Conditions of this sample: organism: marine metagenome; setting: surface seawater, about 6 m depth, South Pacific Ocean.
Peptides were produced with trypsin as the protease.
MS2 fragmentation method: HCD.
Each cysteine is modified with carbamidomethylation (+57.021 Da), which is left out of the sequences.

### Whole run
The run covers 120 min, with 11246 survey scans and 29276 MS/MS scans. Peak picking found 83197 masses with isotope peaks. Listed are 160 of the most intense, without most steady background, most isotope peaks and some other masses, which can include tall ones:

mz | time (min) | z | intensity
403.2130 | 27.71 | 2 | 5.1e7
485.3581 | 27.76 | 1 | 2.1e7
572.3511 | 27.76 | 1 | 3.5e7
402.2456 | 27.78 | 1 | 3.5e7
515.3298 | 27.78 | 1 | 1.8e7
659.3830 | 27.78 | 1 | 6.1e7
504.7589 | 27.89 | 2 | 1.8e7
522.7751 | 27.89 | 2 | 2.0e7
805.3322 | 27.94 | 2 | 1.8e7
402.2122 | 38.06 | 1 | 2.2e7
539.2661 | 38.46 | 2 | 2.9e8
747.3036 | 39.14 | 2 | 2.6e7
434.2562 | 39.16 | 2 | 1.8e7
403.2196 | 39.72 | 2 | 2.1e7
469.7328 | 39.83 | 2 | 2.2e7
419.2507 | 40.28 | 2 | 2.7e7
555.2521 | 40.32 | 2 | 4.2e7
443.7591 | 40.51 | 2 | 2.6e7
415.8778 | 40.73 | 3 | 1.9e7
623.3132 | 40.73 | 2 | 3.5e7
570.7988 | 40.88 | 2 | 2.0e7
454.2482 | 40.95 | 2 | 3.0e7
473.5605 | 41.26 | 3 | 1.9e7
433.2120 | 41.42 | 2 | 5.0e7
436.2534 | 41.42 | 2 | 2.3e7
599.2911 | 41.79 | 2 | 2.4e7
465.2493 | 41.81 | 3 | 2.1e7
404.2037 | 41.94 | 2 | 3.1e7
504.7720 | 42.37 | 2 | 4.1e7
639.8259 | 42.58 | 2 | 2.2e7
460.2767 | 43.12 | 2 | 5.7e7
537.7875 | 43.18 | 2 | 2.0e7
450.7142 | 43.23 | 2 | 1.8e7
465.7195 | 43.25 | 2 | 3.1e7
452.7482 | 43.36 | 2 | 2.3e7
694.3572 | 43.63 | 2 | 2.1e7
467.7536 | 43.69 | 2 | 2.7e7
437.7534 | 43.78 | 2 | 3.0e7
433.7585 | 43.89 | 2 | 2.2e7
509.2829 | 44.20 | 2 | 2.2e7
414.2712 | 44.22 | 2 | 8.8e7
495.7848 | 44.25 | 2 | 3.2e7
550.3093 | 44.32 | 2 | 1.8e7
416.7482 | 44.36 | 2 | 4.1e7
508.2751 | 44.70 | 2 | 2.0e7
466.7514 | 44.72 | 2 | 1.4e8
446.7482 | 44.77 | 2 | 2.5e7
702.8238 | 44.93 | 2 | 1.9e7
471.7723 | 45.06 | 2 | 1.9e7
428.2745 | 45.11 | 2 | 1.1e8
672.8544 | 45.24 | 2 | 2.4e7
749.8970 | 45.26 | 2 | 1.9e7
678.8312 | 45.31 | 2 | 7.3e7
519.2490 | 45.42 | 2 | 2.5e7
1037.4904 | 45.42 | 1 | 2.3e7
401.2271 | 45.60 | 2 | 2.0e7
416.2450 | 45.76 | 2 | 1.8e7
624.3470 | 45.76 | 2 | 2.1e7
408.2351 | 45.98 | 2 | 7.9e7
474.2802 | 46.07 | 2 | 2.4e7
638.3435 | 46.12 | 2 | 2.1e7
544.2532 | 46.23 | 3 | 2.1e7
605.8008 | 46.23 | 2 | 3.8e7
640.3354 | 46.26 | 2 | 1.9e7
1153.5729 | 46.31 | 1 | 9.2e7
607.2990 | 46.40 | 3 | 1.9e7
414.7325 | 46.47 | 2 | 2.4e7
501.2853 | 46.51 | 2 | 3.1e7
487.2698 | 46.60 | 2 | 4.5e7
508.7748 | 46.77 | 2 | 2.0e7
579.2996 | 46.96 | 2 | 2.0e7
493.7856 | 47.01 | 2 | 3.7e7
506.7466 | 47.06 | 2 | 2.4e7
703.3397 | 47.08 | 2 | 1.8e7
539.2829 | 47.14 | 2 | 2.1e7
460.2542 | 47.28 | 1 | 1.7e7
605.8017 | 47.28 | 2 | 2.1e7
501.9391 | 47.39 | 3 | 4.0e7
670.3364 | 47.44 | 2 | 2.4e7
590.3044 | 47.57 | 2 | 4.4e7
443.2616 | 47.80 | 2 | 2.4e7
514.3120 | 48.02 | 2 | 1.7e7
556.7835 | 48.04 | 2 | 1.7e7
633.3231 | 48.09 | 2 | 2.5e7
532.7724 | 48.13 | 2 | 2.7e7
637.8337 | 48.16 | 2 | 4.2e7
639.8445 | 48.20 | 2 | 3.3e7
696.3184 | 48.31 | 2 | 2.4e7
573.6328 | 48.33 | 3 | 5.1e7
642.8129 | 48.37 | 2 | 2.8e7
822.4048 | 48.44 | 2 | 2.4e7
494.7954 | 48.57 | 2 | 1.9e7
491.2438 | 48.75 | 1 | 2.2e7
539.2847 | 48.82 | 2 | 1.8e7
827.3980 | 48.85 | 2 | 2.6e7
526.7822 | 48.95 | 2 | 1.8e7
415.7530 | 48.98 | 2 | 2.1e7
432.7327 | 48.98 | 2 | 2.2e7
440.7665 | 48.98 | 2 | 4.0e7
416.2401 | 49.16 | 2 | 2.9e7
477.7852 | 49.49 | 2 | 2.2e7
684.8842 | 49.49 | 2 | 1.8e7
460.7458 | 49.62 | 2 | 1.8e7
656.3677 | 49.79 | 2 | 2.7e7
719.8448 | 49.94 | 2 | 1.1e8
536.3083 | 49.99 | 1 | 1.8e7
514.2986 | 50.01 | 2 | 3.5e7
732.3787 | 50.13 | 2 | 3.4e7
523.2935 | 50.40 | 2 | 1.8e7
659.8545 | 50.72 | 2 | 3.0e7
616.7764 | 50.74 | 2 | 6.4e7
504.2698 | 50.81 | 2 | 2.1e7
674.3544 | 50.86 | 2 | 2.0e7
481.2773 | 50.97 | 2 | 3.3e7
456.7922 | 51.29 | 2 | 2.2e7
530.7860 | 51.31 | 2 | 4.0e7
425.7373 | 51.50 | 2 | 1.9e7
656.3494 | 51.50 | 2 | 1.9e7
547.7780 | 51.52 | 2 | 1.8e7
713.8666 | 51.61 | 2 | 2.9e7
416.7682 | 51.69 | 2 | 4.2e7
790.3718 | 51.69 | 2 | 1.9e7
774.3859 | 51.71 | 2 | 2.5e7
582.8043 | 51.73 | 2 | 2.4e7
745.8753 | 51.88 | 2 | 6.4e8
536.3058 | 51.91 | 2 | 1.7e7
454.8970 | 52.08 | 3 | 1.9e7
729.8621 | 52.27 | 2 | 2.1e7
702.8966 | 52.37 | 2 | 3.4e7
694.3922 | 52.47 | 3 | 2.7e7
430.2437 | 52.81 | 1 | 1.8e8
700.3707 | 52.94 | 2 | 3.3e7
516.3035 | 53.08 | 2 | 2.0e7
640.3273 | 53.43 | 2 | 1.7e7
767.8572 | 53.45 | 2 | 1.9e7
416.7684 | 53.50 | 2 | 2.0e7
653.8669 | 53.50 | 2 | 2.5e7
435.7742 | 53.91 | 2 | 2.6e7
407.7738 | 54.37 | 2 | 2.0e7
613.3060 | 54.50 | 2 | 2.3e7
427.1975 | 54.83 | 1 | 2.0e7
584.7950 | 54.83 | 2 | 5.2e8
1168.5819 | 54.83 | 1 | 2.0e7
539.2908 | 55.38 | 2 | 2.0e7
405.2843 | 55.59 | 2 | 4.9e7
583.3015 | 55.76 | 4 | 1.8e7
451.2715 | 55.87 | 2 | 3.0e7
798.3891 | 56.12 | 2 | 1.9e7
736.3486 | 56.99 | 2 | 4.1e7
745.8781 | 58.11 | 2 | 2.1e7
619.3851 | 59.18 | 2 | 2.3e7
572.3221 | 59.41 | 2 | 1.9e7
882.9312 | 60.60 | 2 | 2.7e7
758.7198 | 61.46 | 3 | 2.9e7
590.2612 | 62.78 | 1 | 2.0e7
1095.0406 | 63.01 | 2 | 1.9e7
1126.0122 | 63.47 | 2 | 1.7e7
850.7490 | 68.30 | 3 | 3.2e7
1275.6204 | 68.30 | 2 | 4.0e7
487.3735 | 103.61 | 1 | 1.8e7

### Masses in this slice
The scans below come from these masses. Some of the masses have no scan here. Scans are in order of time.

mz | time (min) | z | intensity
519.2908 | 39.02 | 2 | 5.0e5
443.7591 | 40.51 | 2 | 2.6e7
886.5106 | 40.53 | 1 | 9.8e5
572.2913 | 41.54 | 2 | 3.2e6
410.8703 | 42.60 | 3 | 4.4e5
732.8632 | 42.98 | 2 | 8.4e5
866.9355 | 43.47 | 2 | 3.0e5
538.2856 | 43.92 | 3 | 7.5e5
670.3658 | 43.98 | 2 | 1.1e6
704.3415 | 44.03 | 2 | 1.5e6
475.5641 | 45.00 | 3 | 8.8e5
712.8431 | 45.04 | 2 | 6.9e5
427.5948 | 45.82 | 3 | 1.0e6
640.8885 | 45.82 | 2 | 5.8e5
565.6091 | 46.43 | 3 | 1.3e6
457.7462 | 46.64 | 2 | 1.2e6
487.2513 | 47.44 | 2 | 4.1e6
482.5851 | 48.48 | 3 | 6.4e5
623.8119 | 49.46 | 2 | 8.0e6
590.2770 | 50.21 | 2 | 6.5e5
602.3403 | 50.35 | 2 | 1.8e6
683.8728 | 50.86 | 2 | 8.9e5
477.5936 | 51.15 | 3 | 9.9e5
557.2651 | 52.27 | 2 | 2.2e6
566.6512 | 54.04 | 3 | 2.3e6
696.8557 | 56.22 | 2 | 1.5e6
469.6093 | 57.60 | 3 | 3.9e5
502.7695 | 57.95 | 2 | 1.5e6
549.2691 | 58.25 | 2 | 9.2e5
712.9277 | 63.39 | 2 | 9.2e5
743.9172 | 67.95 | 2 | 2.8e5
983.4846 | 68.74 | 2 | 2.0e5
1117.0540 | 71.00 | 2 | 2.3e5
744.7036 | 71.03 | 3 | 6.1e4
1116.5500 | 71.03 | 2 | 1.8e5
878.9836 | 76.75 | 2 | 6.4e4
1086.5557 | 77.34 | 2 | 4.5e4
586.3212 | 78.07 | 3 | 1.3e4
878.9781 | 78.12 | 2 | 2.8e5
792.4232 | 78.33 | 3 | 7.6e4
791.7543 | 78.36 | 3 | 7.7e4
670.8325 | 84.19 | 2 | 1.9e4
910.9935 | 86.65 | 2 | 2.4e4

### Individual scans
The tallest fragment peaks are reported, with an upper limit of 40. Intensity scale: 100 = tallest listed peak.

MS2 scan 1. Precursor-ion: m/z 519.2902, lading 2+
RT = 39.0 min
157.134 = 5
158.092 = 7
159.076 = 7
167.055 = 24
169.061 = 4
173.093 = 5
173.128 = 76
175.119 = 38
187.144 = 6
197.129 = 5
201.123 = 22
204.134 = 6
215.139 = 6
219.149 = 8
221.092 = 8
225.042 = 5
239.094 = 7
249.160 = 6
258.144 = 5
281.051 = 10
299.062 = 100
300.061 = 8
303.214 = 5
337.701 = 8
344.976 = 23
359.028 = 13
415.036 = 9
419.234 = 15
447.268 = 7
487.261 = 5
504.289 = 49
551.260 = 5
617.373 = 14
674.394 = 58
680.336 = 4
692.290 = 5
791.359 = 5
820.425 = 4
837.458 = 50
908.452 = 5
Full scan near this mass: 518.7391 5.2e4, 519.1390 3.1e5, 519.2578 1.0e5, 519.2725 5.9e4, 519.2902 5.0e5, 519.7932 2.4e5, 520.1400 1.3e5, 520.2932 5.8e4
Matched peaks: 175.119 is y1 | 303.214 is y2 | 447.268 is y4 | 504.289 is y5 | 617.373 is y6 | 674.394 is y7 | 337.701 is y7^2 | 837.458 is y8 | 419.234 is y8^2 | 201.123 is b2 | 158.092 is y1-NH3 | 487.261 is y5-NH3 | 820.425 is y8-NH3 | 173.128 is a2 | 221.092 is int(YG)
ID: SLYGLGGSKR
Conf.: almost certain

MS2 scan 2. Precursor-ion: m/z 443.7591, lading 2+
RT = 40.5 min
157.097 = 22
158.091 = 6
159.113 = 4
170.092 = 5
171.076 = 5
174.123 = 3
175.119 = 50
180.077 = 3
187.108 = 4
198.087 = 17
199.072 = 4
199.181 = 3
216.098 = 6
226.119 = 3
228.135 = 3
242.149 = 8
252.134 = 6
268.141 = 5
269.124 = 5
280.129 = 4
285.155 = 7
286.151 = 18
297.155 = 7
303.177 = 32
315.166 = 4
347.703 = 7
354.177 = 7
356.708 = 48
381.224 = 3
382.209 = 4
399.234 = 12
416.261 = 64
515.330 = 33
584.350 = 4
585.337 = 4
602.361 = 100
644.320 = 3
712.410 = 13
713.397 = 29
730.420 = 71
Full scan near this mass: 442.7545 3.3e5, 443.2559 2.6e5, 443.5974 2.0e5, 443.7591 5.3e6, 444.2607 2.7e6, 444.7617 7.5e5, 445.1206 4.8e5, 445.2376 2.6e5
Matched peaks: 175.119 is y1 | 303.177 is y2 | 416.261 is y3 | 515.330 is y4 | 602.361 is y5 | 730.420 is y6 | 157.097 is b2 | 285.155 is b3 | 158.091 is y1-NH3 | 286.151 is y2-NH3 | 399.234 is y3-NH3 | 585.337 is y5-NH3 | 713.397 is y6-NH3 | 356.708 is y6-H2O^2 | 354.177 is b4-H2O | 159.113 is int(SV-CO) | 187.108 is int(SV) | 198.087 is int(QS-H2O) | 216.098 is int(QS) | 228.135 is int(VQ) | 242.149 is int(LQ) | 297.155 is int(VQS-H2O) | 315.166 is int(VQS)
ID: GVQSVLQR
Conf.: almost certain

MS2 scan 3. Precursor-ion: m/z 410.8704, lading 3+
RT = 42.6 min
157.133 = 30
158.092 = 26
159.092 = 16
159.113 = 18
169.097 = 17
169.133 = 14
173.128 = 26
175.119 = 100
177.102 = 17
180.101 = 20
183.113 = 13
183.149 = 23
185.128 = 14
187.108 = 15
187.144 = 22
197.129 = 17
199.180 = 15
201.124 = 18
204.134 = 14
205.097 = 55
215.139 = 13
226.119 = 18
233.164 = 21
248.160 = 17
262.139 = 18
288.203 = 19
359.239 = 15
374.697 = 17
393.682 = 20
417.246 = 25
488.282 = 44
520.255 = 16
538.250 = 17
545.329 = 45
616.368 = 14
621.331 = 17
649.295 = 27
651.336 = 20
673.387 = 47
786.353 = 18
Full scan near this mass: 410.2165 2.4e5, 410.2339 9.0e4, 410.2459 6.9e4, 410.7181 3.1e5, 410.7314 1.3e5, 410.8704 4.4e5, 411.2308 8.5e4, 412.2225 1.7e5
Matched peaks: 175.119 is y1 | 520.255 is y4 | 649.295 is y5 | 786.353 is y6 | 393.682 is y6^2 | 158.092 is y1-NH3 | 197.129 is b2-CH4SO
ID: LM[Oxidation]ALHEDVMR
Conf.: more likely than not

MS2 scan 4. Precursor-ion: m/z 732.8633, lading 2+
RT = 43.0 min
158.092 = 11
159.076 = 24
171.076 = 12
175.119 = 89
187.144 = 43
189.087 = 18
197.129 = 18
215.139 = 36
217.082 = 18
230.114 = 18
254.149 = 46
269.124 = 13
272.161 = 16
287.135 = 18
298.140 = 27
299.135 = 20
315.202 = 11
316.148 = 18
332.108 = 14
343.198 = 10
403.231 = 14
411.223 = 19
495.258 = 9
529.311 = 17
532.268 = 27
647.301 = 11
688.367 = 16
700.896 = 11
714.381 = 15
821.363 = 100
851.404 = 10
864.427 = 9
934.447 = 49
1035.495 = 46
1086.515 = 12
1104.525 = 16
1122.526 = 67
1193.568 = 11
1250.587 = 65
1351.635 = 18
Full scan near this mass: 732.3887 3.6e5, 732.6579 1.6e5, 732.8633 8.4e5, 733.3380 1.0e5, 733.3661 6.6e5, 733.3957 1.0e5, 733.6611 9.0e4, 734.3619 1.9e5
Matched peaks: 175.119 is y1 | 403.231 is y3 | 532.268 is y4 | 647.301 is y5 | 821.363 is y7 | 934.447 is y8 | 1035.495 is y9 | 1122.526 is y10 | 1193.568 is y11 | 1250.587 is y12 | 1351.635 is y13 | 215.139 is b2 | 272.161 is b3 | 343.198 is b4 | 158.092 is y1-NH3 | 287.135 is y2-NH3 | 1104.525 is y10-H2O | 197.129 is b2-H2O | 254.149 is b3-H2O | 187.144 is a2 | 315.202 is a4 | 159.076 is int(TG) | 171.076 is int(ST-H2O) | 189.087 is int(ST) | 230.114 is int(TGA) | 332.108 is int(SDE)
ID: ITGASTLSSDEVER
Conf.: almost certain

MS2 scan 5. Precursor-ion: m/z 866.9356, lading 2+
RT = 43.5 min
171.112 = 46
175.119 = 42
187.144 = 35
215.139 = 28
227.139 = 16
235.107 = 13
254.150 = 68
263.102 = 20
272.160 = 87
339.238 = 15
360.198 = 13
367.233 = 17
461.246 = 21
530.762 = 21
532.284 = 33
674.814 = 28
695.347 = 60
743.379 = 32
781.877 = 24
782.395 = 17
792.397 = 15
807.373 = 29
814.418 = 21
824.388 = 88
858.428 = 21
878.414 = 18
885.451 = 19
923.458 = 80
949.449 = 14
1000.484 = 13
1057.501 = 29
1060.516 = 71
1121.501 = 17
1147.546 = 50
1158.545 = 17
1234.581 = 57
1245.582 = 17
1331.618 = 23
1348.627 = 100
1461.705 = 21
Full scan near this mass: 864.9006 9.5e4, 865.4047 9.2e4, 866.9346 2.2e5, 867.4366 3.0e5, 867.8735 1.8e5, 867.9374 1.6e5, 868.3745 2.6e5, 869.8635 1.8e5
Matched peaks: 175.119 is y1 | 360.198 is y3 | 461.246 is y4 | 532.284 is y5 | 695.347 is y6 | 824.388 is y7 | 923.458 is y8 | 1060.516 is y9 | 530.762 is y9^2 | 1147.546 is y10 | 1234.581 is y11 | 1348.627 is y12 | 674.814 is y12^2 | 1461.705 is y13 | 781.877 is y14^2 | 171.112 is b2 | 272.160 is b3 | 254.150 is b3-H2O | 367.233 is b4-H2O | 792.397 is b8-H2O | 858.428 is parent-NH3^2 | 187.144 is int(IT-CO) | 215.139 is int(IT) | 235.107 is int(YA)
ID: GITINSSHVEYATANR
Conf.: almost certain

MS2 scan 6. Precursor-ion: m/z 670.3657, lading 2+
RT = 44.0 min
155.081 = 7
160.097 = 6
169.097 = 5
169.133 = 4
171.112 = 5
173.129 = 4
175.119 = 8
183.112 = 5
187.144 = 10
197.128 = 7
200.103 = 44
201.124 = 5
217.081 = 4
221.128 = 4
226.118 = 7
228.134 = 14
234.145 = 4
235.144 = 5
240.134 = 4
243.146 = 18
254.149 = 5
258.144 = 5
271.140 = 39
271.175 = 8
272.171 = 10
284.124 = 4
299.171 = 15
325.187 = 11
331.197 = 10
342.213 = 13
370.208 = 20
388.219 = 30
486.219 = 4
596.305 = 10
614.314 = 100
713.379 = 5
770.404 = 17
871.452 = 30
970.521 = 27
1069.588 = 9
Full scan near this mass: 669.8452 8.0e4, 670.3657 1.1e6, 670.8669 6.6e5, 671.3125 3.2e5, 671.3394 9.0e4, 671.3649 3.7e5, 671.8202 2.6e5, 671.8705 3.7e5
Matched peaks: 234.145 is y2 | 331.197 is y3 | 388.219 is y4 | 614.314 is y6 | 713.379 is y7 | 770.404 is y8 | 871.452 is y9 | 970.521 is y10 | 1069.588 is y11 | 200.103 is b3 | 271.140 is b4 | 370.208 is b5 | 596.305 is y6-H2O | 243.146 is a4 | 342.213 is a5 | 155.081 is int(GP) | 169.133 is int(VP-CO) | 171.112 is int(AV) | 173.129 is int(VT-CO) | 183.112 is int(VT-H2O) | 197.128 is int(VP) | 201.124 is int(VT) | 228.134 is int(GAV) | 240.134 is int(VTG-H2O) | 254.149 is int(GVP) | 258.144 is int(VTG) | 284.124 is int(PEG) | 299.171 is int(AGAV)
ID: AAGAVVTGVPEGPSK
Conf.: almost certain

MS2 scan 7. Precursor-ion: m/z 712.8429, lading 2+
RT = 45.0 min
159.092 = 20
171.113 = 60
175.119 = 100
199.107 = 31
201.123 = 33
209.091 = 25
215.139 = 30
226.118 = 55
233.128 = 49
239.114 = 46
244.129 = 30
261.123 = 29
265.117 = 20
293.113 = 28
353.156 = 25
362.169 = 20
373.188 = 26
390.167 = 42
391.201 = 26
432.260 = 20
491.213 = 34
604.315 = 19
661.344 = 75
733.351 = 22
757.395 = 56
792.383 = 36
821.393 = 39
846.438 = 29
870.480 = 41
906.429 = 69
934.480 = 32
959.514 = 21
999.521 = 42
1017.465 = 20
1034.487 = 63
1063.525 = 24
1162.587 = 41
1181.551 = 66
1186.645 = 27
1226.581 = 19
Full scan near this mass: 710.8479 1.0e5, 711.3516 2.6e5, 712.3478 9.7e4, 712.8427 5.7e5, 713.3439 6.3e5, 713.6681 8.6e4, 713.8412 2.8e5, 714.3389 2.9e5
Matched peaks: 175.119 is y1 | 432.260 is y4 | 821.393 is y7 | 934.480 is y8 | 1063.525 is y9 | 1226.581 is y10 | 199.107 is b2 | 362.169 is b3 | 491.213 is b4 | 757.395 is y7-CH4SO | 870.480 is y8-CH4SO | 999.521 is y9-CH4SO | 1162.587 is y10-CH4SO | 171.113 is a2 | 390.167 is int(PYE)
ID: TPYEINQM[Oxidation]GISR
Conf.: almost certain

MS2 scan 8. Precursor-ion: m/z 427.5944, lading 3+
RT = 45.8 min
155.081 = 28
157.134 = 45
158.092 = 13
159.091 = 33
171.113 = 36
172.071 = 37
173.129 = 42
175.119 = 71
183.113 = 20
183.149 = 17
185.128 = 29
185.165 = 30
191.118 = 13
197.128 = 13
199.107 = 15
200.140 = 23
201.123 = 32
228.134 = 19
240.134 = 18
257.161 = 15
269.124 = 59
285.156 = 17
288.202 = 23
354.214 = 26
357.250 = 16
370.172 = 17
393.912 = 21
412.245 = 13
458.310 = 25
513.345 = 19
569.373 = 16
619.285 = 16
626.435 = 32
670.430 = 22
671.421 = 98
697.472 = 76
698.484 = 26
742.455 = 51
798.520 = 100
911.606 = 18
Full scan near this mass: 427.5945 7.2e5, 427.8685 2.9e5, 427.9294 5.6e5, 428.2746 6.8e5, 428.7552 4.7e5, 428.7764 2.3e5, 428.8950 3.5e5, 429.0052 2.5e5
Matched peaks: 357.250 is y3 | 513.345 is y4 | 626.435 is y5 | 697.472 is y6 | 798.520 is y7 | 911.606 is y8 | 393.912 is y11^3 | 199.107 is b2 | 370.172 is b4 | 171.113 is a2 | 228.134 is a3 | 269.124 is int(PGN) | 285.156 is int(GNI)
ID: TPGNITAIRPLK
Conf.: almost certain

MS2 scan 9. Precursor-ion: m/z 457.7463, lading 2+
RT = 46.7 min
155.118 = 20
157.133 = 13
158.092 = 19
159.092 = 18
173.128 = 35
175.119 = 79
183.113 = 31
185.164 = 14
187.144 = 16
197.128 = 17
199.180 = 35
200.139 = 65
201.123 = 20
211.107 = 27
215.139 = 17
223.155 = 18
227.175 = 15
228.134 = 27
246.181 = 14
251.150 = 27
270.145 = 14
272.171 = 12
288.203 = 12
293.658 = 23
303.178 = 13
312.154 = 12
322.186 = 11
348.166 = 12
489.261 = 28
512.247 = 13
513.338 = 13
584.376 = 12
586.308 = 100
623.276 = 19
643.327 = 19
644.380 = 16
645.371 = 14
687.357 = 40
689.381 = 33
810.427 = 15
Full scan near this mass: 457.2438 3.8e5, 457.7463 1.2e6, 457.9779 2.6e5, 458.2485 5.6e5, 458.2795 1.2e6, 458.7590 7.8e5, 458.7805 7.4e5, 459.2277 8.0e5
Matched peaks: 175.119 is y1 | 303.178 is y2 | 489.261 is y3 | 586.308 is y4 | 293.658 is y4^2 | 687.357 is y5 | 228.134 is b2 | 158.092 is y1-NH3 | 211.107 is b2-NH3 | 312.154 is b3-NH3 | 200.139 is a2 | 187.144 is int(LT-CO) | 197.128 is int(LT-H2O) | 215.139 is int(LT) | 159.092 is W immonium
ID: NLTPWQR
Conf.: highly likely

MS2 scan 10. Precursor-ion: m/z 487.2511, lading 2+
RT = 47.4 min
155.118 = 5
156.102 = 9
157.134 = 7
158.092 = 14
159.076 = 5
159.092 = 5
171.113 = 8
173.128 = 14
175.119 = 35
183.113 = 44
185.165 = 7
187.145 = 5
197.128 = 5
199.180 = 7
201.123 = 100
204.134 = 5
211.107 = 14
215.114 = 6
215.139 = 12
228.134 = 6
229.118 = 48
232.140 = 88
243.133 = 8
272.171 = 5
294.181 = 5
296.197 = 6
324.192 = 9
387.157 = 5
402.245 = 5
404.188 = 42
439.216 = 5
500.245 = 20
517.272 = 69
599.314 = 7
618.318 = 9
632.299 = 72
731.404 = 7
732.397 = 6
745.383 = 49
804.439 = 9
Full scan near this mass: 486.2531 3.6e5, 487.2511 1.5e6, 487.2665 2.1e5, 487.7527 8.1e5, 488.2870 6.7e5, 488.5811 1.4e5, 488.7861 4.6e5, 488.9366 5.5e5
Matched peaks: 175.119 is y1 | 232.140 is y2 | 404.188 is y4 | 517.272 is y5 | 632.299 is y6 | 745.383 is y7 | 229.118 is b2 | 158.092 is y1-NH3 | 215.114 is y2-NH3 | 500.245 is y5-NH3 | 211.107 is b2-H2O | 324.192 is b3-H2O | 439.216 is b4-H2O | 201.123 is a2 | 171.113 is int(LG)
ID: EVIDLGDGR
Conf.: almost certain

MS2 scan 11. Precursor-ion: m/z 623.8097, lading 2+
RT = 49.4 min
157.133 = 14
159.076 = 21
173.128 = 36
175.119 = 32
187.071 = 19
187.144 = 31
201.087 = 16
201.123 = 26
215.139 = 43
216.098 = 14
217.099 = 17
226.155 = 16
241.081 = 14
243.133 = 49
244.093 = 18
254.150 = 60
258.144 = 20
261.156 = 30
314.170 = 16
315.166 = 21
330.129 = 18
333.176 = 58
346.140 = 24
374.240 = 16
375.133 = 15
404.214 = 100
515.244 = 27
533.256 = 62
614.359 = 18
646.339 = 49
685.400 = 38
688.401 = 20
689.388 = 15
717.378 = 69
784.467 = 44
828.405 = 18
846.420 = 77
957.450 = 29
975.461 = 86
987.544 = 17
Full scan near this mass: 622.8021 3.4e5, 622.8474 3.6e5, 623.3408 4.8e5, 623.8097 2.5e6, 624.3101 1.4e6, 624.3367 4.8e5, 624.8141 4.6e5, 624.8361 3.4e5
Matched peaks: 333.176 is y3 | 404.214 is y4 | 533.256 is y5 | 646.339 is y6 | 717.378 is y7 | 846.420 is y8 | 975.461 is y9 | 159.076 is b2 | 258.144 is y2-H2O | 315.166 is y3-H2O | 515.244 is y5-H2O | 828.405 is y8-H2O | 957.450 is y9-H2O | 254.150 is b3-H2O | 187.071 is int(GE) | 187.144 is int(TI-CO) | 201.087 is int(EA) | 215.139 is int(TI) | 243.133 is int(IE) | 314.170 is int(EAI) | 330.129 is int(EEA)
ID: GTIEEAIEAGEK
Conf.: almost certain

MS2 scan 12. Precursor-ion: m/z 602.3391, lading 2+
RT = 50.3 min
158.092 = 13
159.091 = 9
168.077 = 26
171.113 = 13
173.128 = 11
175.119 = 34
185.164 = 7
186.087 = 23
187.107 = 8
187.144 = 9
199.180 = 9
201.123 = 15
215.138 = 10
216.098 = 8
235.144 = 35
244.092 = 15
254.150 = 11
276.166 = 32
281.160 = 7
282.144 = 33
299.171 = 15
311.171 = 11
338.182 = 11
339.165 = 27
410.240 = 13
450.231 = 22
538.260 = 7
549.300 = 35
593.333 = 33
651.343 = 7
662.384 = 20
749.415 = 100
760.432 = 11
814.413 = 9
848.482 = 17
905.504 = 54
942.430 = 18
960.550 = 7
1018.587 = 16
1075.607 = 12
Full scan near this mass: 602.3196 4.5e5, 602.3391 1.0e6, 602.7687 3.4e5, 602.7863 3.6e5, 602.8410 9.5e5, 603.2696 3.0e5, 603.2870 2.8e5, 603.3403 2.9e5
Matched peaks: 175.119 is y1 | 450.231 is y4 | 549.300 is y5 | 662.384 is y6 | 749.415 is y7 | 848.482 is y8 | 905.504 is y9 | 1018.587 is y10 | 1075.607 is y11 | 186.087 is b2 | 299.171 is b3 | 168.077 is b2-H2O | 281.160 is b3-H2O | 282.144 is b3-NH3 | 338.182 is b4-H2O | 339.165 is b4-NH3 | 158.092 is a2 | 593.333 is parent-H2O^2 | 171.113 is int(GL) | 173.128 is int(SI-CO) | 187.107 is int(VS) | 201.123 is int(SI)
ID: QGLGVSIVSTSR
Conf.: almost certain

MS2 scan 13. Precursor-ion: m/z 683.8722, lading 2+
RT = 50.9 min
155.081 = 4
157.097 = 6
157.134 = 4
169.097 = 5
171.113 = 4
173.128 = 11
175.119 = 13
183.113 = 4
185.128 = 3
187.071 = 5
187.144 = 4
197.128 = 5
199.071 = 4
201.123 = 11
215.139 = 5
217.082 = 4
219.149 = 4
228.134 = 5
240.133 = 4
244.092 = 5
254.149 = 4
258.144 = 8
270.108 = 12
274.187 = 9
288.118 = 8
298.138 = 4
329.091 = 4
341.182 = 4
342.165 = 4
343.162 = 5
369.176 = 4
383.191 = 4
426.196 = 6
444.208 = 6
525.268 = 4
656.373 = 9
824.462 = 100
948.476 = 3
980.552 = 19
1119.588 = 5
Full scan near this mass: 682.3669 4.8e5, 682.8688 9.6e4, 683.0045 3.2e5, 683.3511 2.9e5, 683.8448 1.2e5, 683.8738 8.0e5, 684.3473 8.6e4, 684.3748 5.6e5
Matched peaks: 175.119 is y1 | 274.187 is y2 | 656.373 is y6 | 824.462 is y8 | 980.552 is y10 | 187.071 is b2 | 288.118 is b3 | 444.208 is b5 | 270.108 is b3-H2O | 369.176 is b4-H2O | 426.196 is b5-H2O | 525.268 is b6-H2O | 155.081 is int(PG) | 157.097 is int(VG) | 169.097 is int(PA) | 173.128 is int(TV-CO) | 183.113 is int(TV-H2O) | 197.128 is int(VP) | 199.071 is int(DT-H2O) | 201.123 is int(TV) | 217.082 is int(DT) | 240.133 is int(TVG-H2O) | 254.149 is int(GVP) | 258.144 is int(TVG) | 383.191 is int(PGVE)
ID: ADTVGVPAPGVEVR
Conf.: almost certain

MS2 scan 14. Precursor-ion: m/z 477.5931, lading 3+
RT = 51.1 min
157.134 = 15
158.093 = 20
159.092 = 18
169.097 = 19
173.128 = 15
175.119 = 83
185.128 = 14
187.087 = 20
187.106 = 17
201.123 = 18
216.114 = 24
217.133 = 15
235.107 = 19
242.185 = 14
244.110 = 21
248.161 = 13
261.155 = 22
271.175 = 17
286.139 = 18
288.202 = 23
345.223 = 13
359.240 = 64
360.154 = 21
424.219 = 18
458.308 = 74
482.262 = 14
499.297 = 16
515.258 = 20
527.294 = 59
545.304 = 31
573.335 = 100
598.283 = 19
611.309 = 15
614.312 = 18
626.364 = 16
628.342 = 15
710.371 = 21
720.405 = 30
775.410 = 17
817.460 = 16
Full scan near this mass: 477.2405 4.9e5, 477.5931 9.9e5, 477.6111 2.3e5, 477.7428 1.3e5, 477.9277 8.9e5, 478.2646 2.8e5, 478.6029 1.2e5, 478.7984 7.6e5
Matched peaks: 175.119 is y1 | 288.202 is y2 | 359.240 is y3 | 458.308 is y4 | 573.335 is y5 | 720.405 is y6 | 817.460 is y7 | 242.185 is b2 | 614.312 is b5 | 158.093 is y1-NH3 | 271.175 is y2-NH3 | 157.134 is int(AL-CO) | 185.128 is int(AL) | 286.139 is int(DVA) | 360.154 is int(PFD)
ID: LKENEPFDVALR
Conf.: almost certain

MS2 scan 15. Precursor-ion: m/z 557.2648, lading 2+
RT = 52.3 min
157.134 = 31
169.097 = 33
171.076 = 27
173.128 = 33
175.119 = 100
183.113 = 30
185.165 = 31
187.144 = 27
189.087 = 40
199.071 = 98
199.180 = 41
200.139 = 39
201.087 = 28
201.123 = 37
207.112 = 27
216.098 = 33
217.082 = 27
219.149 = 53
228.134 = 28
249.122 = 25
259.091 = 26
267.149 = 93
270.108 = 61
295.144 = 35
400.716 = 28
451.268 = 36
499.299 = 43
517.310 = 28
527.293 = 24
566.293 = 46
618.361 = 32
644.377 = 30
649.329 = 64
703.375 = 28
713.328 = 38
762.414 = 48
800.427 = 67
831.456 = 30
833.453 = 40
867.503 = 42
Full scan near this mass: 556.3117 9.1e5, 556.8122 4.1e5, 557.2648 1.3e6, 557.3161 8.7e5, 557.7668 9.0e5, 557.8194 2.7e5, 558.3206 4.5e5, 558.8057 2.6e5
Matched peaks: 175.119 is y1 | 451.268 is y3 | 566.293 is y4 | 713.328 is y5 | 217.082 is b2 | 649.329 is y5-CH4SO | 762.414 is y6-CH4SO | 833.453 is y7-CH4SO | 199.071 is b2-H2O | 270.108 is b3-H2O | 189.087 is a2
ID: DTALM[Oxidation]DIYR
Conf.: almost certain

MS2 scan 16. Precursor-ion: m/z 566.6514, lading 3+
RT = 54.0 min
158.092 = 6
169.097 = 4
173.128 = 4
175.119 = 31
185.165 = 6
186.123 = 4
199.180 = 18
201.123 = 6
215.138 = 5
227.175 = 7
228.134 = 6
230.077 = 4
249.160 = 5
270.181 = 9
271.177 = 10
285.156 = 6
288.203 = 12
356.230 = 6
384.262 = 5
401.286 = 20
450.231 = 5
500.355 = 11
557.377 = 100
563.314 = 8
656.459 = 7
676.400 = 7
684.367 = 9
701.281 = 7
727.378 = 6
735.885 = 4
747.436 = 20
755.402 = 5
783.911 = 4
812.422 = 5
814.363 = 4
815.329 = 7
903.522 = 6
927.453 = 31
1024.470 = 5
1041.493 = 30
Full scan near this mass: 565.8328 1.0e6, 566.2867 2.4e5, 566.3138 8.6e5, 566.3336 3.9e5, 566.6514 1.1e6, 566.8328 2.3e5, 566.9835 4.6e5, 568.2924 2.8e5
Matched peaks: 175.119 is y1 | 288.203 is y2 | 401.286 is y3 | 500.355 is y4 | 557.377 is y5 | 735.885 is y14^2 | 227.175 is b2 | 684.367 is b6 | 755.402 is b7 | 812.422 is b8 | 927.453 is b9 | 1041.493 is b10 | 158.092 is y1-NH3 | 271.177 is y2-NH3 | 384.262 is y3-NH3 | 727.378 is y14-NH3^2 | 783.911 is y15-NH3^2 | 1024.470 is b10-NH3 | 199.180 is a2 | 230.077 is int(DN) | 270.181 is int(GVL)
ID: LLDRGEAGDNVGVLLR at M+1
Conf.: almost certain

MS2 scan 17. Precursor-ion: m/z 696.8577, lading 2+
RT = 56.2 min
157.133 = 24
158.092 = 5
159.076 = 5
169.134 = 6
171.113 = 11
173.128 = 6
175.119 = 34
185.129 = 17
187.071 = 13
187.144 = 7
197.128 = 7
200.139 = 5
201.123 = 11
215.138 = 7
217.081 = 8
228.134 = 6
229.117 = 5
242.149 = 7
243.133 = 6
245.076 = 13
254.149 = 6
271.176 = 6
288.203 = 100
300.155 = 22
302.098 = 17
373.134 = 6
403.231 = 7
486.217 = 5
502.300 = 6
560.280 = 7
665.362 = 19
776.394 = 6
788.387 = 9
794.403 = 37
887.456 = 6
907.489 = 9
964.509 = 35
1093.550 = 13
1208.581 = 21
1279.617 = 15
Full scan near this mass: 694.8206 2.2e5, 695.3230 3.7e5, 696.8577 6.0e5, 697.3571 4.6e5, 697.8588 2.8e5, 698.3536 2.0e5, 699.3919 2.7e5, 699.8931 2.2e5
Matched peaks: 175.119 is y1 | 288.203 is y2 | 403.231 is y3 | 502.300 is y4 | 665.362 is y5 | 794.403 is y6 | 907.489 is y7 | 964.509 is y8 | 1093.550 is y9 | 1208.581 is y10 | 1279.617 is y11 | 185.129 is b2 | 300.155 is b3 | 486.217 is b5 | 158.092 is y1-NH3 | 271.176 is y2-NH3 | 776.394 is y6-H2O | 157.133 is a2 | 159.076 is int(AD-CO) | 171.113 is int(GI) | 187.071 is int(AD) | 201.123 is int(DI-CO) | 215.138 is int(IE-CO) | 217.081 is int(DE-CO) | 229.117 is int(DI) | 243.133 is int(IE) | 245.076 is int(DE) | 302.098 is int(DEG) | 373.134 is int(ADEG)
ID: IADEGIEYVDIR
Conf.: almost certain

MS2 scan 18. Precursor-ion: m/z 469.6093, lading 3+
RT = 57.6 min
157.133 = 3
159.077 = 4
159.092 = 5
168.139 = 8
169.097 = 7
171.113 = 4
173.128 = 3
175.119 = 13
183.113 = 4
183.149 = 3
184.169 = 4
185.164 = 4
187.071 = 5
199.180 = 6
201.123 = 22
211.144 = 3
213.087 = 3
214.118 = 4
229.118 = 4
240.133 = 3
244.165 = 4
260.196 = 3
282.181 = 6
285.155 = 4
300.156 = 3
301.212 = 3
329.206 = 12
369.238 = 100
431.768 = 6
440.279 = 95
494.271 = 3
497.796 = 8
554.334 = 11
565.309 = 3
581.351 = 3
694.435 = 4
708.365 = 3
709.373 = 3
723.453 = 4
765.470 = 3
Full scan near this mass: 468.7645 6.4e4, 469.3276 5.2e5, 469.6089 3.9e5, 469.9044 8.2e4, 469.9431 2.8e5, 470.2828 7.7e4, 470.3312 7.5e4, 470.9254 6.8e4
Matched peaks: 175.119 is y1 | 440.279 is y8^2 | 497.796 is y9^2 | 554.334 is y10^2 | 187.071 is b2 | 300.156 is b3 | 581.351 is y5-NH3 | 694.435 is y6-NH3 | 765.470 is y7-NH3 | 431.768 is y8-NH3^2 | 159.077 is a2 | 282.181 is int(PAL)
ID: ADLLDPALLRPGR
Conf.: about even
Runners-up: ADILDPALLRPGR - about even
These differ only by I and L, which have the same mass.

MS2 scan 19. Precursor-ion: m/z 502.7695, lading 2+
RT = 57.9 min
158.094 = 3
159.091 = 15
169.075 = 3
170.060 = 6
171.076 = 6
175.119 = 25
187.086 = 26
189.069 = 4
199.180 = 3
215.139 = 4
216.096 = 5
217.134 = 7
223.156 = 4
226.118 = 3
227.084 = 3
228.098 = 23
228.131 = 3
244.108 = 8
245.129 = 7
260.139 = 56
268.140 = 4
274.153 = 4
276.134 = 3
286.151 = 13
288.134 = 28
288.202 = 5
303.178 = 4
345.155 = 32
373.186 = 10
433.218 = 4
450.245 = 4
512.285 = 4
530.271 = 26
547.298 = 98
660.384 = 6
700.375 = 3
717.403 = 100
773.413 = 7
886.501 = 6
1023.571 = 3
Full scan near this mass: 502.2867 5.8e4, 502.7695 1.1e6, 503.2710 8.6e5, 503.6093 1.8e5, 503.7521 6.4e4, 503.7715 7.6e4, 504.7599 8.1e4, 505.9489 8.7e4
Matched peaks: 175.119 is y1 | 303.178 is y2 | 450.245 is y3 | 547.298 is y4 | 274.153 is y4^2 | 660.384 is y5 | 717.403 is y6 | 288.134 is b2 | 345.155 is b3 | 158.094 is y1-NH3 | 286.151 is y2-NH3 | 433.218 is y3-NH3 | 530.271 is y4-NH3 | 700.375 is y6-NH3 | 260.139 is a2 | 217.134 is int(PF-CO) | 244.108 is int(WG) | 245.129 is int(PF) | 276.134 is int(FQ) | 373.186 is int(PFQ) | 159.091 is W immonium
ID: TWGIPFQR
Conf.: almost certain

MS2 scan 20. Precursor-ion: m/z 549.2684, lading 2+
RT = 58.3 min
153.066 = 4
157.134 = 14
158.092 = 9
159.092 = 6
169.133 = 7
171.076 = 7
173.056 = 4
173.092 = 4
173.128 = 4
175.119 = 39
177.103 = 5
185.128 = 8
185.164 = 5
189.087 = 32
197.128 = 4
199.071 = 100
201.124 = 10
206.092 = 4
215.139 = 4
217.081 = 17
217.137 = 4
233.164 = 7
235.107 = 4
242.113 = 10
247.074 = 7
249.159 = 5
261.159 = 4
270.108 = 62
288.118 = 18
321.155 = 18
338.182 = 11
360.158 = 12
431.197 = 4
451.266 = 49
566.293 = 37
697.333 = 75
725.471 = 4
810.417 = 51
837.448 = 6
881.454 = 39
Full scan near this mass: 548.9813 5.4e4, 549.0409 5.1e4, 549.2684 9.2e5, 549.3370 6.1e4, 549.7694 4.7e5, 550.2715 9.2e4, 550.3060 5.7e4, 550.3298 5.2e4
Against scan 15, this peptide measures about 15.99 Da lighter. Shared peaks include scan 15's b2, y1, y3 and y4. Moved by the same mass: scan 15's y5 to 697.333.
Matched peaks: 175.119 is y1 | 338.182 is y2 | 451.266 is y3 | 566.293 is y4 | 697.333 is y5 | 810.417 is y6 | 881.454 is y7 | 217.081 is b2 | 288.118 is b3 | 158.092 is y1-NH3 | 321.155 is y2-NH3 | 199.071 is b2-H2O | 270.108 is b3-H2O | 189.087 is a2 | 157.134 is int(AL-CO) | 173.092 is int(TA) | 185.128 is int(AL) | 247.074 is int(MD) | 360.158 is int(LMD) | 431.197 is int(ALMD)
ID: DTALMDIYR
Conf.: almost certain

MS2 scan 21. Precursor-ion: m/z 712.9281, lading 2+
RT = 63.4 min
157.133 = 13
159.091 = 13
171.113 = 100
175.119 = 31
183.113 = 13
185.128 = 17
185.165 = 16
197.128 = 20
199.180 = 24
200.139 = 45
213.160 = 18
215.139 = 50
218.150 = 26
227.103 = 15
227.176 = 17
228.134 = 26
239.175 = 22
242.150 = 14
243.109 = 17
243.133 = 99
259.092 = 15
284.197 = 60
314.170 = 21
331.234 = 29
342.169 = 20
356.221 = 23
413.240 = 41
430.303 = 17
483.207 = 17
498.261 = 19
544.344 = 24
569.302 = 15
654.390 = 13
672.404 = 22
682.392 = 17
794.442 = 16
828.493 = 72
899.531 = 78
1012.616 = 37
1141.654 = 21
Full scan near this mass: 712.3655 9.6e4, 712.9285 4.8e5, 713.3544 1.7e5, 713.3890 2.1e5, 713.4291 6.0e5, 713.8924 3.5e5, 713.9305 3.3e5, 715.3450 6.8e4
Matched peaks: 218.150 is y2 | 331.234 is y3 | 430.303 is y4 | 544.344 is y5 | 672.404 is y6 | 828.493 is y8 | 899.531 is y9 | 1012.616 is y10 | 1141.654 is y11 | 171.113 is b2 | 284.197 is b3 | 413.240 is b4 | 200.139 is y2-H2O | 157.133 is int(IA-CO) | 185.128 is int(IA) | 185.165 is int(VL-CO) | 213.160 is int(VL) | 215.139 is int(LE-CO) | 228.134 is int(VQ) | 242.150 is int(IAG) | 243.109 is int(QN) | 243.133 is int(LE) | 314.170 is int(EIA)
ID: AVLEIAGVQNVLAK
Conf.: almost certain

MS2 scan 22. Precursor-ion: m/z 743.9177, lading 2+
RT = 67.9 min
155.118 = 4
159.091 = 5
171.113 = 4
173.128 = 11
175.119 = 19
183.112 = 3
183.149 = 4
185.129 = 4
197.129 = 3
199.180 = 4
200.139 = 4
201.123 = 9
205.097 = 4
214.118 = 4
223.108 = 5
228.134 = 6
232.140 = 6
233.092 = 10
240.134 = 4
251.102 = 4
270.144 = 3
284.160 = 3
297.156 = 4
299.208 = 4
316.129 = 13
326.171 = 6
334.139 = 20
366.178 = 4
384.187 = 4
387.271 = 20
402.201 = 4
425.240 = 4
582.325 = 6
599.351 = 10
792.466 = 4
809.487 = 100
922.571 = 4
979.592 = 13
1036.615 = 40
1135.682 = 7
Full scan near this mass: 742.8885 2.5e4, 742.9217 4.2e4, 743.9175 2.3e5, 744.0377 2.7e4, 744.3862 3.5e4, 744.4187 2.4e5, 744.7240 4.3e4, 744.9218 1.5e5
Matched peaks: 175.119 is y1 | 387.271 is y3 | 599.351 is y5 | 809.487 is y7 | 922.571 is y8 | 979.592 is y9 | 1036.615 is y10 | 1135.682 is y11 | 251.102 is b2 | 582.325 is y5-NH3 | 792.466 is y7-NH3 | 233.092 is b2-H2O | 334.139 is b3-H2O | 223.108 is a2 | 171.113 is int(GI) | 173.128 is int(TV-CO) | 183.112 is int(TV-H2O) | 201.123 is int(TV) | 214.118 is int(VGG) | 228.134 is int(GGI) | 326.171 is int(LPD) | 425.240 is int(PDLV)
ID: YSTVGGIPLPDLVR
Conf.: almost certain

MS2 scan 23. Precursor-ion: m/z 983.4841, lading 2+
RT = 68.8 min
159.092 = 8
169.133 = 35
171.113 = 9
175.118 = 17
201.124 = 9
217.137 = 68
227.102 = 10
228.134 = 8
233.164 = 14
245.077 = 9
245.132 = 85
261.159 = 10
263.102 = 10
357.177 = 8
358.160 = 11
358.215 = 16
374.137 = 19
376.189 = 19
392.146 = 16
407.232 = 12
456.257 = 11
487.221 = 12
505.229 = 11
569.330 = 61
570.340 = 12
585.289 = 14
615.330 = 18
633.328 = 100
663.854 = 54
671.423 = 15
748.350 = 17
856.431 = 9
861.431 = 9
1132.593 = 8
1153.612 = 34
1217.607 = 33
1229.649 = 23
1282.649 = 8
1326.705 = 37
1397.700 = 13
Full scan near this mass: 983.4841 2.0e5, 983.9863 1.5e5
Matched peaks: 407.232 is y3 | 633.328 is y5 | 748.350 is y6 | 861.431 is y7 | 1217.607 is y11 | 245.132 is b2 | 358.215 is b3 | 569.330 is y5-CH4SO | 1153.612 is y11-CH4SO | 1282.649 is y12-CH4SO | 217.137 is a2 | 357.177 is int(PTSA) | 374.137 is int(PEM[Oxidation]) | 376.189 is int(LFD) | 392.146 is int(FDE) | 487.221 is int(PEM[Oxidation]I) | 505.229 is int(LFDE) | 585.289 is int(PTSALD)
ID: IMLFDEPTSALDPEM[Oxidation]IK
Conf.: highly likely

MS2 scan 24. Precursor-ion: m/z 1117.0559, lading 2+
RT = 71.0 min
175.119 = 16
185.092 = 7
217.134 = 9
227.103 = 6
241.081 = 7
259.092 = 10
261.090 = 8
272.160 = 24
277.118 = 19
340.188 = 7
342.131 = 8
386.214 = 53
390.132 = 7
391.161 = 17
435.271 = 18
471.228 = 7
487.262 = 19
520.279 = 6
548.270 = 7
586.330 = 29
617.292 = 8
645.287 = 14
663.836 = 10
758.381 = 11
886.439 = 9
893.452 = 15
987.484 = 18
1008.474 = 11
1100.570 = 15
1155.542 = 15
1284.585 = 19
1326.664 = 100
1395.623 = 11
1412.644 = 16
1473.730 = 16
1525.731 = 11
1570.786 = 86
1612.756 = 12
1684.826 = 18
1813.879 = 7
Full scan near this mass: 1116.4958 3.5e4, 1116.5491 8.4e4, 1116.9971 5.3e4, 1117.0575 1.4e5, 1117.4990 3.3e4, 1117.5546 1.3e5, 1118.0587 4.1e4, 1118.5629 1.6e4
Matched peaks: 175.119 is y1 | 386.214 is y4 | 487.262 is y5 | 586.330 is y6 | 758.381 is y8 | 886.439 is y9 | 987.484 is y10 | 1100.570 is y11 | 1326.664 is y13 | 663.836 is y13^2 | 1473.730 is y14 | 1570.786 is y15 | 1684.826 is y16 | 1813.879 is y17 | 272.160 is b3 | 548.270 is b5 | 645.287 is b6-NH3 | 520.279 is a5 | 227.103 is int(PE) | 277.118 is int(FE) | 340.188 is int(PEL) | 391.161 is int(FEN)
ID: TGLFENPFPELTQGDVTPGGR at M+1
Conf.: almost certain

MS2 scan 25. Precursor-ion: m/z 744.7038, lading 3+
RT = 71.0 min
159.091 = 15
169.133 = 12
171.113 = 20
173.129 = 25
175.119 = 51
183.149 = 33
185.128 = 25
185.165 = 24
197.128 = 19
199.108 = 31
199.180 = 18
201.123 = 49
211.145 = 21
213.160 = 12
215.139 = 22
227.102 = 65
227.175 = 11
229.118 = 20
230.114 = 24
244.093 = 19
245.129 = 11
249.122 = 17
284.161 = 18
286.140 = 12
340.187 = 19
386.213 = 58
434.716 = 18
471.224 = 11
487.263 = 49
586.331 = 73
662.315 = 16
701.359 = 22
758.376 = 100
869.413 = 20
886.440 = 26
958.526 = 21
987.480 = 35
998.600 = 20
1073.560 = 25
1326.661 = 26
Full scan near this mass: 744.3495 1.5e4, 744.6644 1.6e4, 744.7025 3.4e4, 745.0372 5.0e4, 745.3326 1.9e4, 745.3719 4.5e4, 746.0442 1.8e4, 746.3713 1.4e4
Matched peaks: 175.119 is y1 | 386.213 is y4 | 487.263 is y5 | 586.331 is y6 | 701.359 is y7 | 758.376 is y8 | 886.440 is y9 | 987.480 is y10 | 1326.661 is y13 | 662.315 is b6 | 869.413 is y9-NH3 | 434.716 is y9-H2O^2 | 171.113 is int(GL) | 173.129 is int(VT-CO) | 197.128 is int(LT-H2O) | 199.108 is int(TP) | 201.123 is int(VT) | 215.139 is int(LT) | 227.102 is int(PE) | 230.114 is int(TQ) | 244.093 is int(EN) | 245.129 is int(PF) | 340.187 is int(PEL) | 471.224 is int(PFPE)
ID: TGLFENPFPELTQGDVTPGGR
Conf.: almost certain

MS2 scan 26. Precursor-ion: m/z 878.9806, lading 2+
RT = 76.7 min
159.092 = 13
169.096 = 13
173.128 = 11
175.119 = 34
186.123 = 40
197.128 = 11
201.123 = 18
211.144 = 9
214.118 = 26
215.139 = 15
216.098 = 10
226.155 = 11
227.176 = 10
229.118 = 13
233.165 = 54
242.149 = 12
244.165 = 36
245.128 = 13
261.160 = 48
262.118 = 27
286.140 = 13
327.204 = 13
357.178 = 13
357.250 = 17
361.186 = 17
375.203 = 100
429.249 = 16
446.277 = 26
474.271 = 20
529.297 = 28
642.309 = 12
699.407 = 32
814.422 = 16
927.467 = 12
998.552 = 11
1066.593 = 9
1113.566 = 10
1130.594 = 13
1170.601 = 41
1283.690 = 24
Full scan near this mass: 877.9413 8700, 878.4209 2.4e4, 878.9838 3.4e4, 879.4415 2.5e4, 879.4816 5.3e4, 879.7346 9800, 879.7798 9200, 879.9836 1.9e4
Matched peaks: 244.165 is y2 | 357.250 is y3 | 529.297 is y5 | 699.407 is y7 | 998.552 is y10 | 1170.601 is y12 | 1283.690 is y13 | 261.160 is b2 | 375.203 is b3 | 474.271 is b4 | 226.155 is y2-H2O | 233.165 is a2 | 446.277 is a4 | 186.123 is int(NV-CO) | 201.123 is int(ID-CO) | 211.144 is int(LP) | 214.118 is int(NV) | 229.118 is int(ID) | 262.118 is int(FN) | 286.140 is int(IGD) | 327.204 is int(NVI) | 357.178 is int(IGDA) | 361.186 is int(FNV)
ID: LFNVIGDAIDGLGN[Deamidated]LPK
Conf.: almost certain

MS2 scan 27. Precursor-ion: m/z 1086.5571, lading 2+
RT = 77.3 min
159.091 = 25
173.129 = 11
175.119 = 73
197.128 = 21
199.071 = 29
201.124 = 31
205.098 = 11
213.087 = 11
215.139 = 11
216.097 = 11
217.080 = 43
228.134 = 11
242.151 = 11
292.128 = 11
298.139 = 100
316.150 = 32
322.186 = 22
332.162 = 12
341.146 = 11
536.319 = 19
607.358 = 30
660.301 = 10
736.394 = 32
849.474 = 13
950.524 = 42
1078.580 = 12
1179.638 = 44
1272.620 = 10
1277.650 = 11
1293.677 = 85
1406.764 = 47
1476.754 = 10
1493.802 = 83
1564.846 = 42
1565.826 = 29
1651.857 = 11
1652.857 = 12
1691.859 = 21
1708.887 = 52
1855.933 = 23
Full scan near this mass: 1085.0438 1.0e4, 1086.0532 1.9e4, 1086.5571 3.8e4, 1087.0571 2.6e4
Matched peaks: no ion series assigned
ID: unassigned

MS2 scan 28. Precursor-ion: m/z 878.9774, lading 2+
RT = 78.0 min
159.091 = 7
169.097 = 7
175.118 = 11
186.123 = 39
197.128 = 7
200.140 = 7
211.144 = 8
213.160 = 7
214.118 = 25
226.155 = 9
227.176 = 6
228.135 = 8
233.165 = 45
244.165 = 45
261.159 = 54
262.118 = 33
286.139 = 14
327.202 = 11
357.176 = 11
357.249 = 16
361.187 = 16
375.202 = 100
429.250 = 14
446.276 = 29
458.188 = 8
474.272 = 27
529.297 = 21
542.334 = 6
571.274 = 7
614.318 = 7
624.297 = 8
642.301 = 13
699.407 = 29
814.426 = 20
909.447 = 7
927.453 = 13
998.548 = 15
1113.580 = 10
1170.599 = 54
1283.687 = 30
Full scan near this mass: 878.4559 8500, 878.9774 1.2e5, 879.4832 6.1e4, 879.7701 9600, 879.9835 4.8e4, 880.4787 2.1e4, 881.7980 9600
The same precursor as scan 26. The peaks in common include that scan's b4, y2, y3, y5, y7, y10, y12 and y13.
Matched peaks: 244.165 is y2 | 357.249 is y3 | 529.297 is y5 | 699.407 is y7 | 814.426 is y8 | 998.548 is y10 | 1113.580 is y11 | 1170.599 is y12 | 1283.687 is y13 | 261.159 is b2 | 375.202 is b3 | 474.272 is b4 | 226.155 is y2-H2O | 233.165 is a2 | 446.276 is a4 | 186.123 is int(NV-CO) | 211.144 is int(LP) | 213.160 is int(VI) | 214.118 is int(NV) | 228.135 is int(GLG) | 262.118 is int(FN) | 286.139 is int(IGD) | 327.202 is int(NVI) | 357.176 is int(IGDA) | 361.187 is int(FNV)
ID: LFNVIGDAIDGLGN[Deamidated]LPK
Conf.: almost certain

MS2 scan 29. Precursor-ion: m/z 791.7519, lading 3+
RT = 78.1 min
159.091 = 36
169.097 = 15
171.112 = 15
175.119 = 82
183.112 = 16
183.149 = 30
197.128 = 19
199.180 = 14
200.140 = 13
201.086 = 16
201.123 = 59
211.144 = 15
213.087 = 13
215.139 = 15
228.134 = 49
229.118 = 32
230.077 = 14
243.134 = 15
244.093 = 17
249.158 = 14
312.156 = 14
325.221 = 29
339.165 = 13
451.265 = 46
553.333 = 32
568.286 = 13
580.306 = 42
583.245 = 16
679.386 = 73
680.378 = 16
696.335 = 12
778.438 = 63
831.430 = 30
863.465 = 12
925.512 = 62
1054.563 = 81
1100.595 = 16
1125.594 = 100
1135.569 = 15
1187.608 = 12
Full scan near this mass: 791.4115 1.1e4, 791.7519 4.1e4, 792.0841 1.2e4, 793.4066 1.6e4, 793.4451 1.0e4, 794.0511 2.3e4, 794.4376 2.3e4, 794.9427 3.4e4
Matched peaks: 175.119 is y1 | 451.265 is y3 | 580.306 is y4 | 679.386 is y5 | 778.438 is y6 | 925.512 is y7 | 1054.563 is y8 | 1125.594 is y9 | 229.118 is b2 | 553.333 is b5 | 1135.569 is b11 | 568.286 is b11^2 | 201.123 is a2 | 197.128 is int(PV) | 200.140 is int(NL-CO) | 201.086 is int(AE) | 228.134 is int(NL) | 244.093 is int(EGG) | 325.221 is int(KPV) | 583.245 is int(PEGGQN)
ID: DLKPVPEGGQNLAEFVVEYIR
Conf.: almost certain

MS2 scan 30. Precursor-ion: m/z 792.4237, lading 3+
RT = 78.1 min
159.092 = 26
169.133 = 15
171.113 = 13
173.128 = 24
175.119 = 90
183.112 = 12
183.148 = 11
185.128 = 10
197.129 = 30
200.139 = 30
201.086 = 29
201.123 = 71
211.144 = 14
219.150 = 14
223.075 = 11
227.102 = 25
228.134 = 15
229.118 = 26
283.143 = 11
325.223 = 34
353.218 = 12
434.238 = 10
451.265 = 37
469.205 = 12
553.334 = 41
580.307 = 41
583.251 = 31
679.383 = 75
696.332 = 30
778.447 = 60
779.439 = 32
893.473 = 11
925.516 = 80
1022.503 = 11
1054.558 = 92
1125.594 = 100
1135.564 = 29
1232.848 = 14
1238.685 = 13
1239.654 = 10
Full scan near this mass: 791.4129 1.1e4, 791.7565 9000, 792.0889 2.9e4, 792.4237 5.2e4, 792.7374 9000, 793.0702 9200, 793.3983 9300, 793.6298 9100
Matched peaks: 175.119 is y1 | 451.265 is y3 | 580.307 is y4 | 679.383 is y5 | 778.447 is y6 | 925.516 is y7 | 1054.558 is y8 | 1125.594 is y9 | 1238.685 is y10 | 229.118 is b2 | 553.334 is b5 | 779.439 is b7 | 893.473 is b9 | 1135.564 is b11 | 434.238 is y3-NH3 | 201.123 is a2 | 169.133 is int(PV-CO) | 185.128 is int(LA) | 197.129 is int(PV) | 200.139 is int(NL-CO) | 201.086 is int(AE) | 227.102 is int(PE) | 228.134 is int(NL) | 325.223 is int(KPV) | 469.205 is int(PEGGQ) | 583.251 is int(PEGGQN)
ID: DLKPVPEGGQNLAEFVVEYIR at M+2
Conf.: almost certain

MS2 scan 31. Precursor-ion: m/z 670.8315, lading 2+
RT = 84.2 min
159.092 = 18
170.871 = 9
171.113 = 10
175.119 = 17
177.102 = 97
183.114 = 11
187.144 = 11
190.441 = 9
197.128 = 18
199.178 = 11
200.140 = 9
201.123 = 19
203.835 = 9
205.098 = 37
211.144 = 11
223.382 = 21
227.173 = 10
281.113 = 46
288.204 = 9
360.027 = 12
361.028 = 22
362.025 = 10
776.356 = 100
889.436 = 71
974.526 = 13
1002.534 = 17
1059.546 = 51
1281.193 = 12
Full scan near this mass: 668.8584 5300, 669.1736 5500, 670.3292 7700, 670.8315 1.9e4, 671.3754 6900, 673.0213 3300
Matched peaks: 281.113 is y2 | 776.356 is b6 | 889.436 is b7 | 1002.534 is b8 | 1059.546 is b9 | 974.526 is a8 | 171.113 is int(LG) | 177.102 is int(GF-CO) | 199.178 is int(LL-CO) | 205.098 is int(GF) | 227.173 is int(LL)
ID: DREIFDLLGFD at M+1
Conf.: highly likely

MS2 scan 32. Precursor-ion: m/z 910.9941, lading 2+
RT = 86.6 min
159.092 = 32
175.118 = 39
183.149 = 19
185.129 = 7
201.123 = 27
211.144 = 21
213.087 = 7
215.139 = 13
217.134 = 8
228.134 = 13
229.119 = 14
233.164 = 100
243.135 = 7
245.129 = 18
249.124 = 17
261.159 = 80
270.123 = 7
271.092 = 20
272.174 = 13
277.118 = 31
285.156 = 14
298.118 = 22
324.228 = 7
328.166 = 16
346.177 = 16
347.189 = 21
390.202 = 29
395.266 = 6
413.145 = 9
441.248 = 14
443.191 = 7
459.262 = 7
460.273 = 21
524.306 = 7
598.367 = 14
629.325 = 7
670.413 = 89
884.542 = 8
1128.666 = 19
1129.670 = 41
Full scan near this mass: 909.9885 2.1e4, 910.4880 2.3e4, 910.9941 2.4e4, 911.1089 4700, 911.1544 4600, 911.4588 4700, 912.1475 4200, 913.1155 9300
Matched peaks: 347.189 is y3 | 460.273 is y4 | 670.413 is y6 | 884.542 is y8 | 1128.666 is y10 | 261.159 is b2 | 390.202 is b3 | 233.164 is a2 | 183.149 is int(LP-CO) | 185.129 is int(IA) | 211.144 is int(LP) | 213.087 is int(DP) | 215.139 is int(TL) | 217.134 is int(PF-CO) | 245.129 is int(PF) | 249.124 is int(FT) | 277.118 is int(FE) | 324.228 is int(LPI) | 328.166 is int(PFT-H2O) | 346.177 is int(PFT) | 395.266 is int(PIIA) | 459.262 is int(PFTL) | 524.306 is int(PIIAE) | 159.092 is W immonium | 1129.670 is y10+i
ID: LFEWDPFTLPIIAEK at M+2
Conf.: almost certain

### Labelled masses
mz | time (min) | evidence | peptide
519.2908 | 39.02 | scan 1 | SLYGLGGSKR
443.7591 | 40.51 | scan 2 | GVQSVLQR
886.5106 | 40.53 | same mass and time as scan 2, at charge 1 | GVQSVLQR
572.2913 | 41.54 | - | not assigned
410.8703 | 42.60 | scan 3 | LM[Oxidation]ALHEDVMR (uncertain)
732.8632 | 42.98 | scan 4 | ITGASTLSSDEVER
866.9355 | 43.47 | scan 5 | GITINSSHVEYATANR
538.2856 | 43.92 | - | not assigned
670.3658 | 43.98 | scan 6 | AAGAVVTGVPEGPSK
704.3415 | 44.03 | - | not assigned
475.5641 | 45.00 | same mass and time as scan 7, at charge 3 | TPYEINQM[Oxidation]GISR
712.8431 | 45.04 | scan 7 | TPYEINQM[Oxidation]GISR
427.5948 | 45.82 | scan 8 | TPGNITAIRPLK
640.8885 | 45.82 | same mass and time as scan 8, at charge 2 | TPGNITAIRPLK
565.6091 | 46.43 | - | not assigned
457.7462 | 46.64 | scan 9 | NLTPWQR
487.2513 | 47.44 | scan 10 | EVIDLGDGR
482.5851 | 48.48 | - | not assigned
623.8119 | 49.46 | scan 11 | GTIEEAIEAGEK
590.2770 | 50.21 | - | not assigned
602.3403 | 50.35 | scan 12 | QGLGVSIVSTSR
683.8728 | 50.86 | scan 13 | ADTVGVPAPGVEVR
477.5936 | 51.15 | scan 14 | LKENEPFDVALR
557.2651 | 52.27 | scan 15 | DTALM[Oxidation]DIYR
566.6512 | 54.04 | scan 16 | LLDRGEAGDNVGVLLR at M+1
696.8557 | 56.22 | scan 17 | IADEGIEYVDIR
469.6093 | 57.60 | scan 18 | ADLLDPALLRPGR (I or L uncertain)
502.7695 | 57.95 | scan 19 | TWGIPFQR
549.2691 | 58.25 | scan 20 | DTALMDIYR
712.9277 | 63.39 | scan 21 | AVLEIAGVQNVLAK
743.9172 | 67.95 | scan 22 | YSTVGGIPLPDLVR
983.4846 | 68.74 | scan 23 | IMLFDEPTSALDPEM[Oxidation]IK
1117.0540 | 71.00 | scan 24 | TGLFENPFPELTQGDVTPGGR at M+1
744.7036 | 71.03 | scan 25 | TGLFENPFPELTQGDVTPGGR
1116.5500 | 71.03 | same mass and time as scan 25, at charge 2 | TGLFENPFPELTQGDVTPGGR
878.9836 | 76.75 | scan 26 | LFNVIGDAIDGLGN[Deamidated]LPK
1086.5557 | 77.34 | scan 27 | not assigned
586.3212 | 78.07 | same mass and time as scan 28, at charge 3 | LFNVIGDAIDGLGN[Deamidated]LPK
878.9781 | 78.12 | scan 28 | LFNVIGDAIDGLGN[Deamidated]LPK
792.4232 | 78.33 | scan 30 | DLKPVPEGGQNLAEFVVEYIR at M+2
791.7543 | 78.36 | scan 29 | DLKPVPEGGQNLAEFVVEYIR
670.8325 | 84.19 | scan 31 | DREIFDLLGFD at M+1
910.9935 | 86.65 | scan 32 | LFEWDPFTLPIIAEK at M+2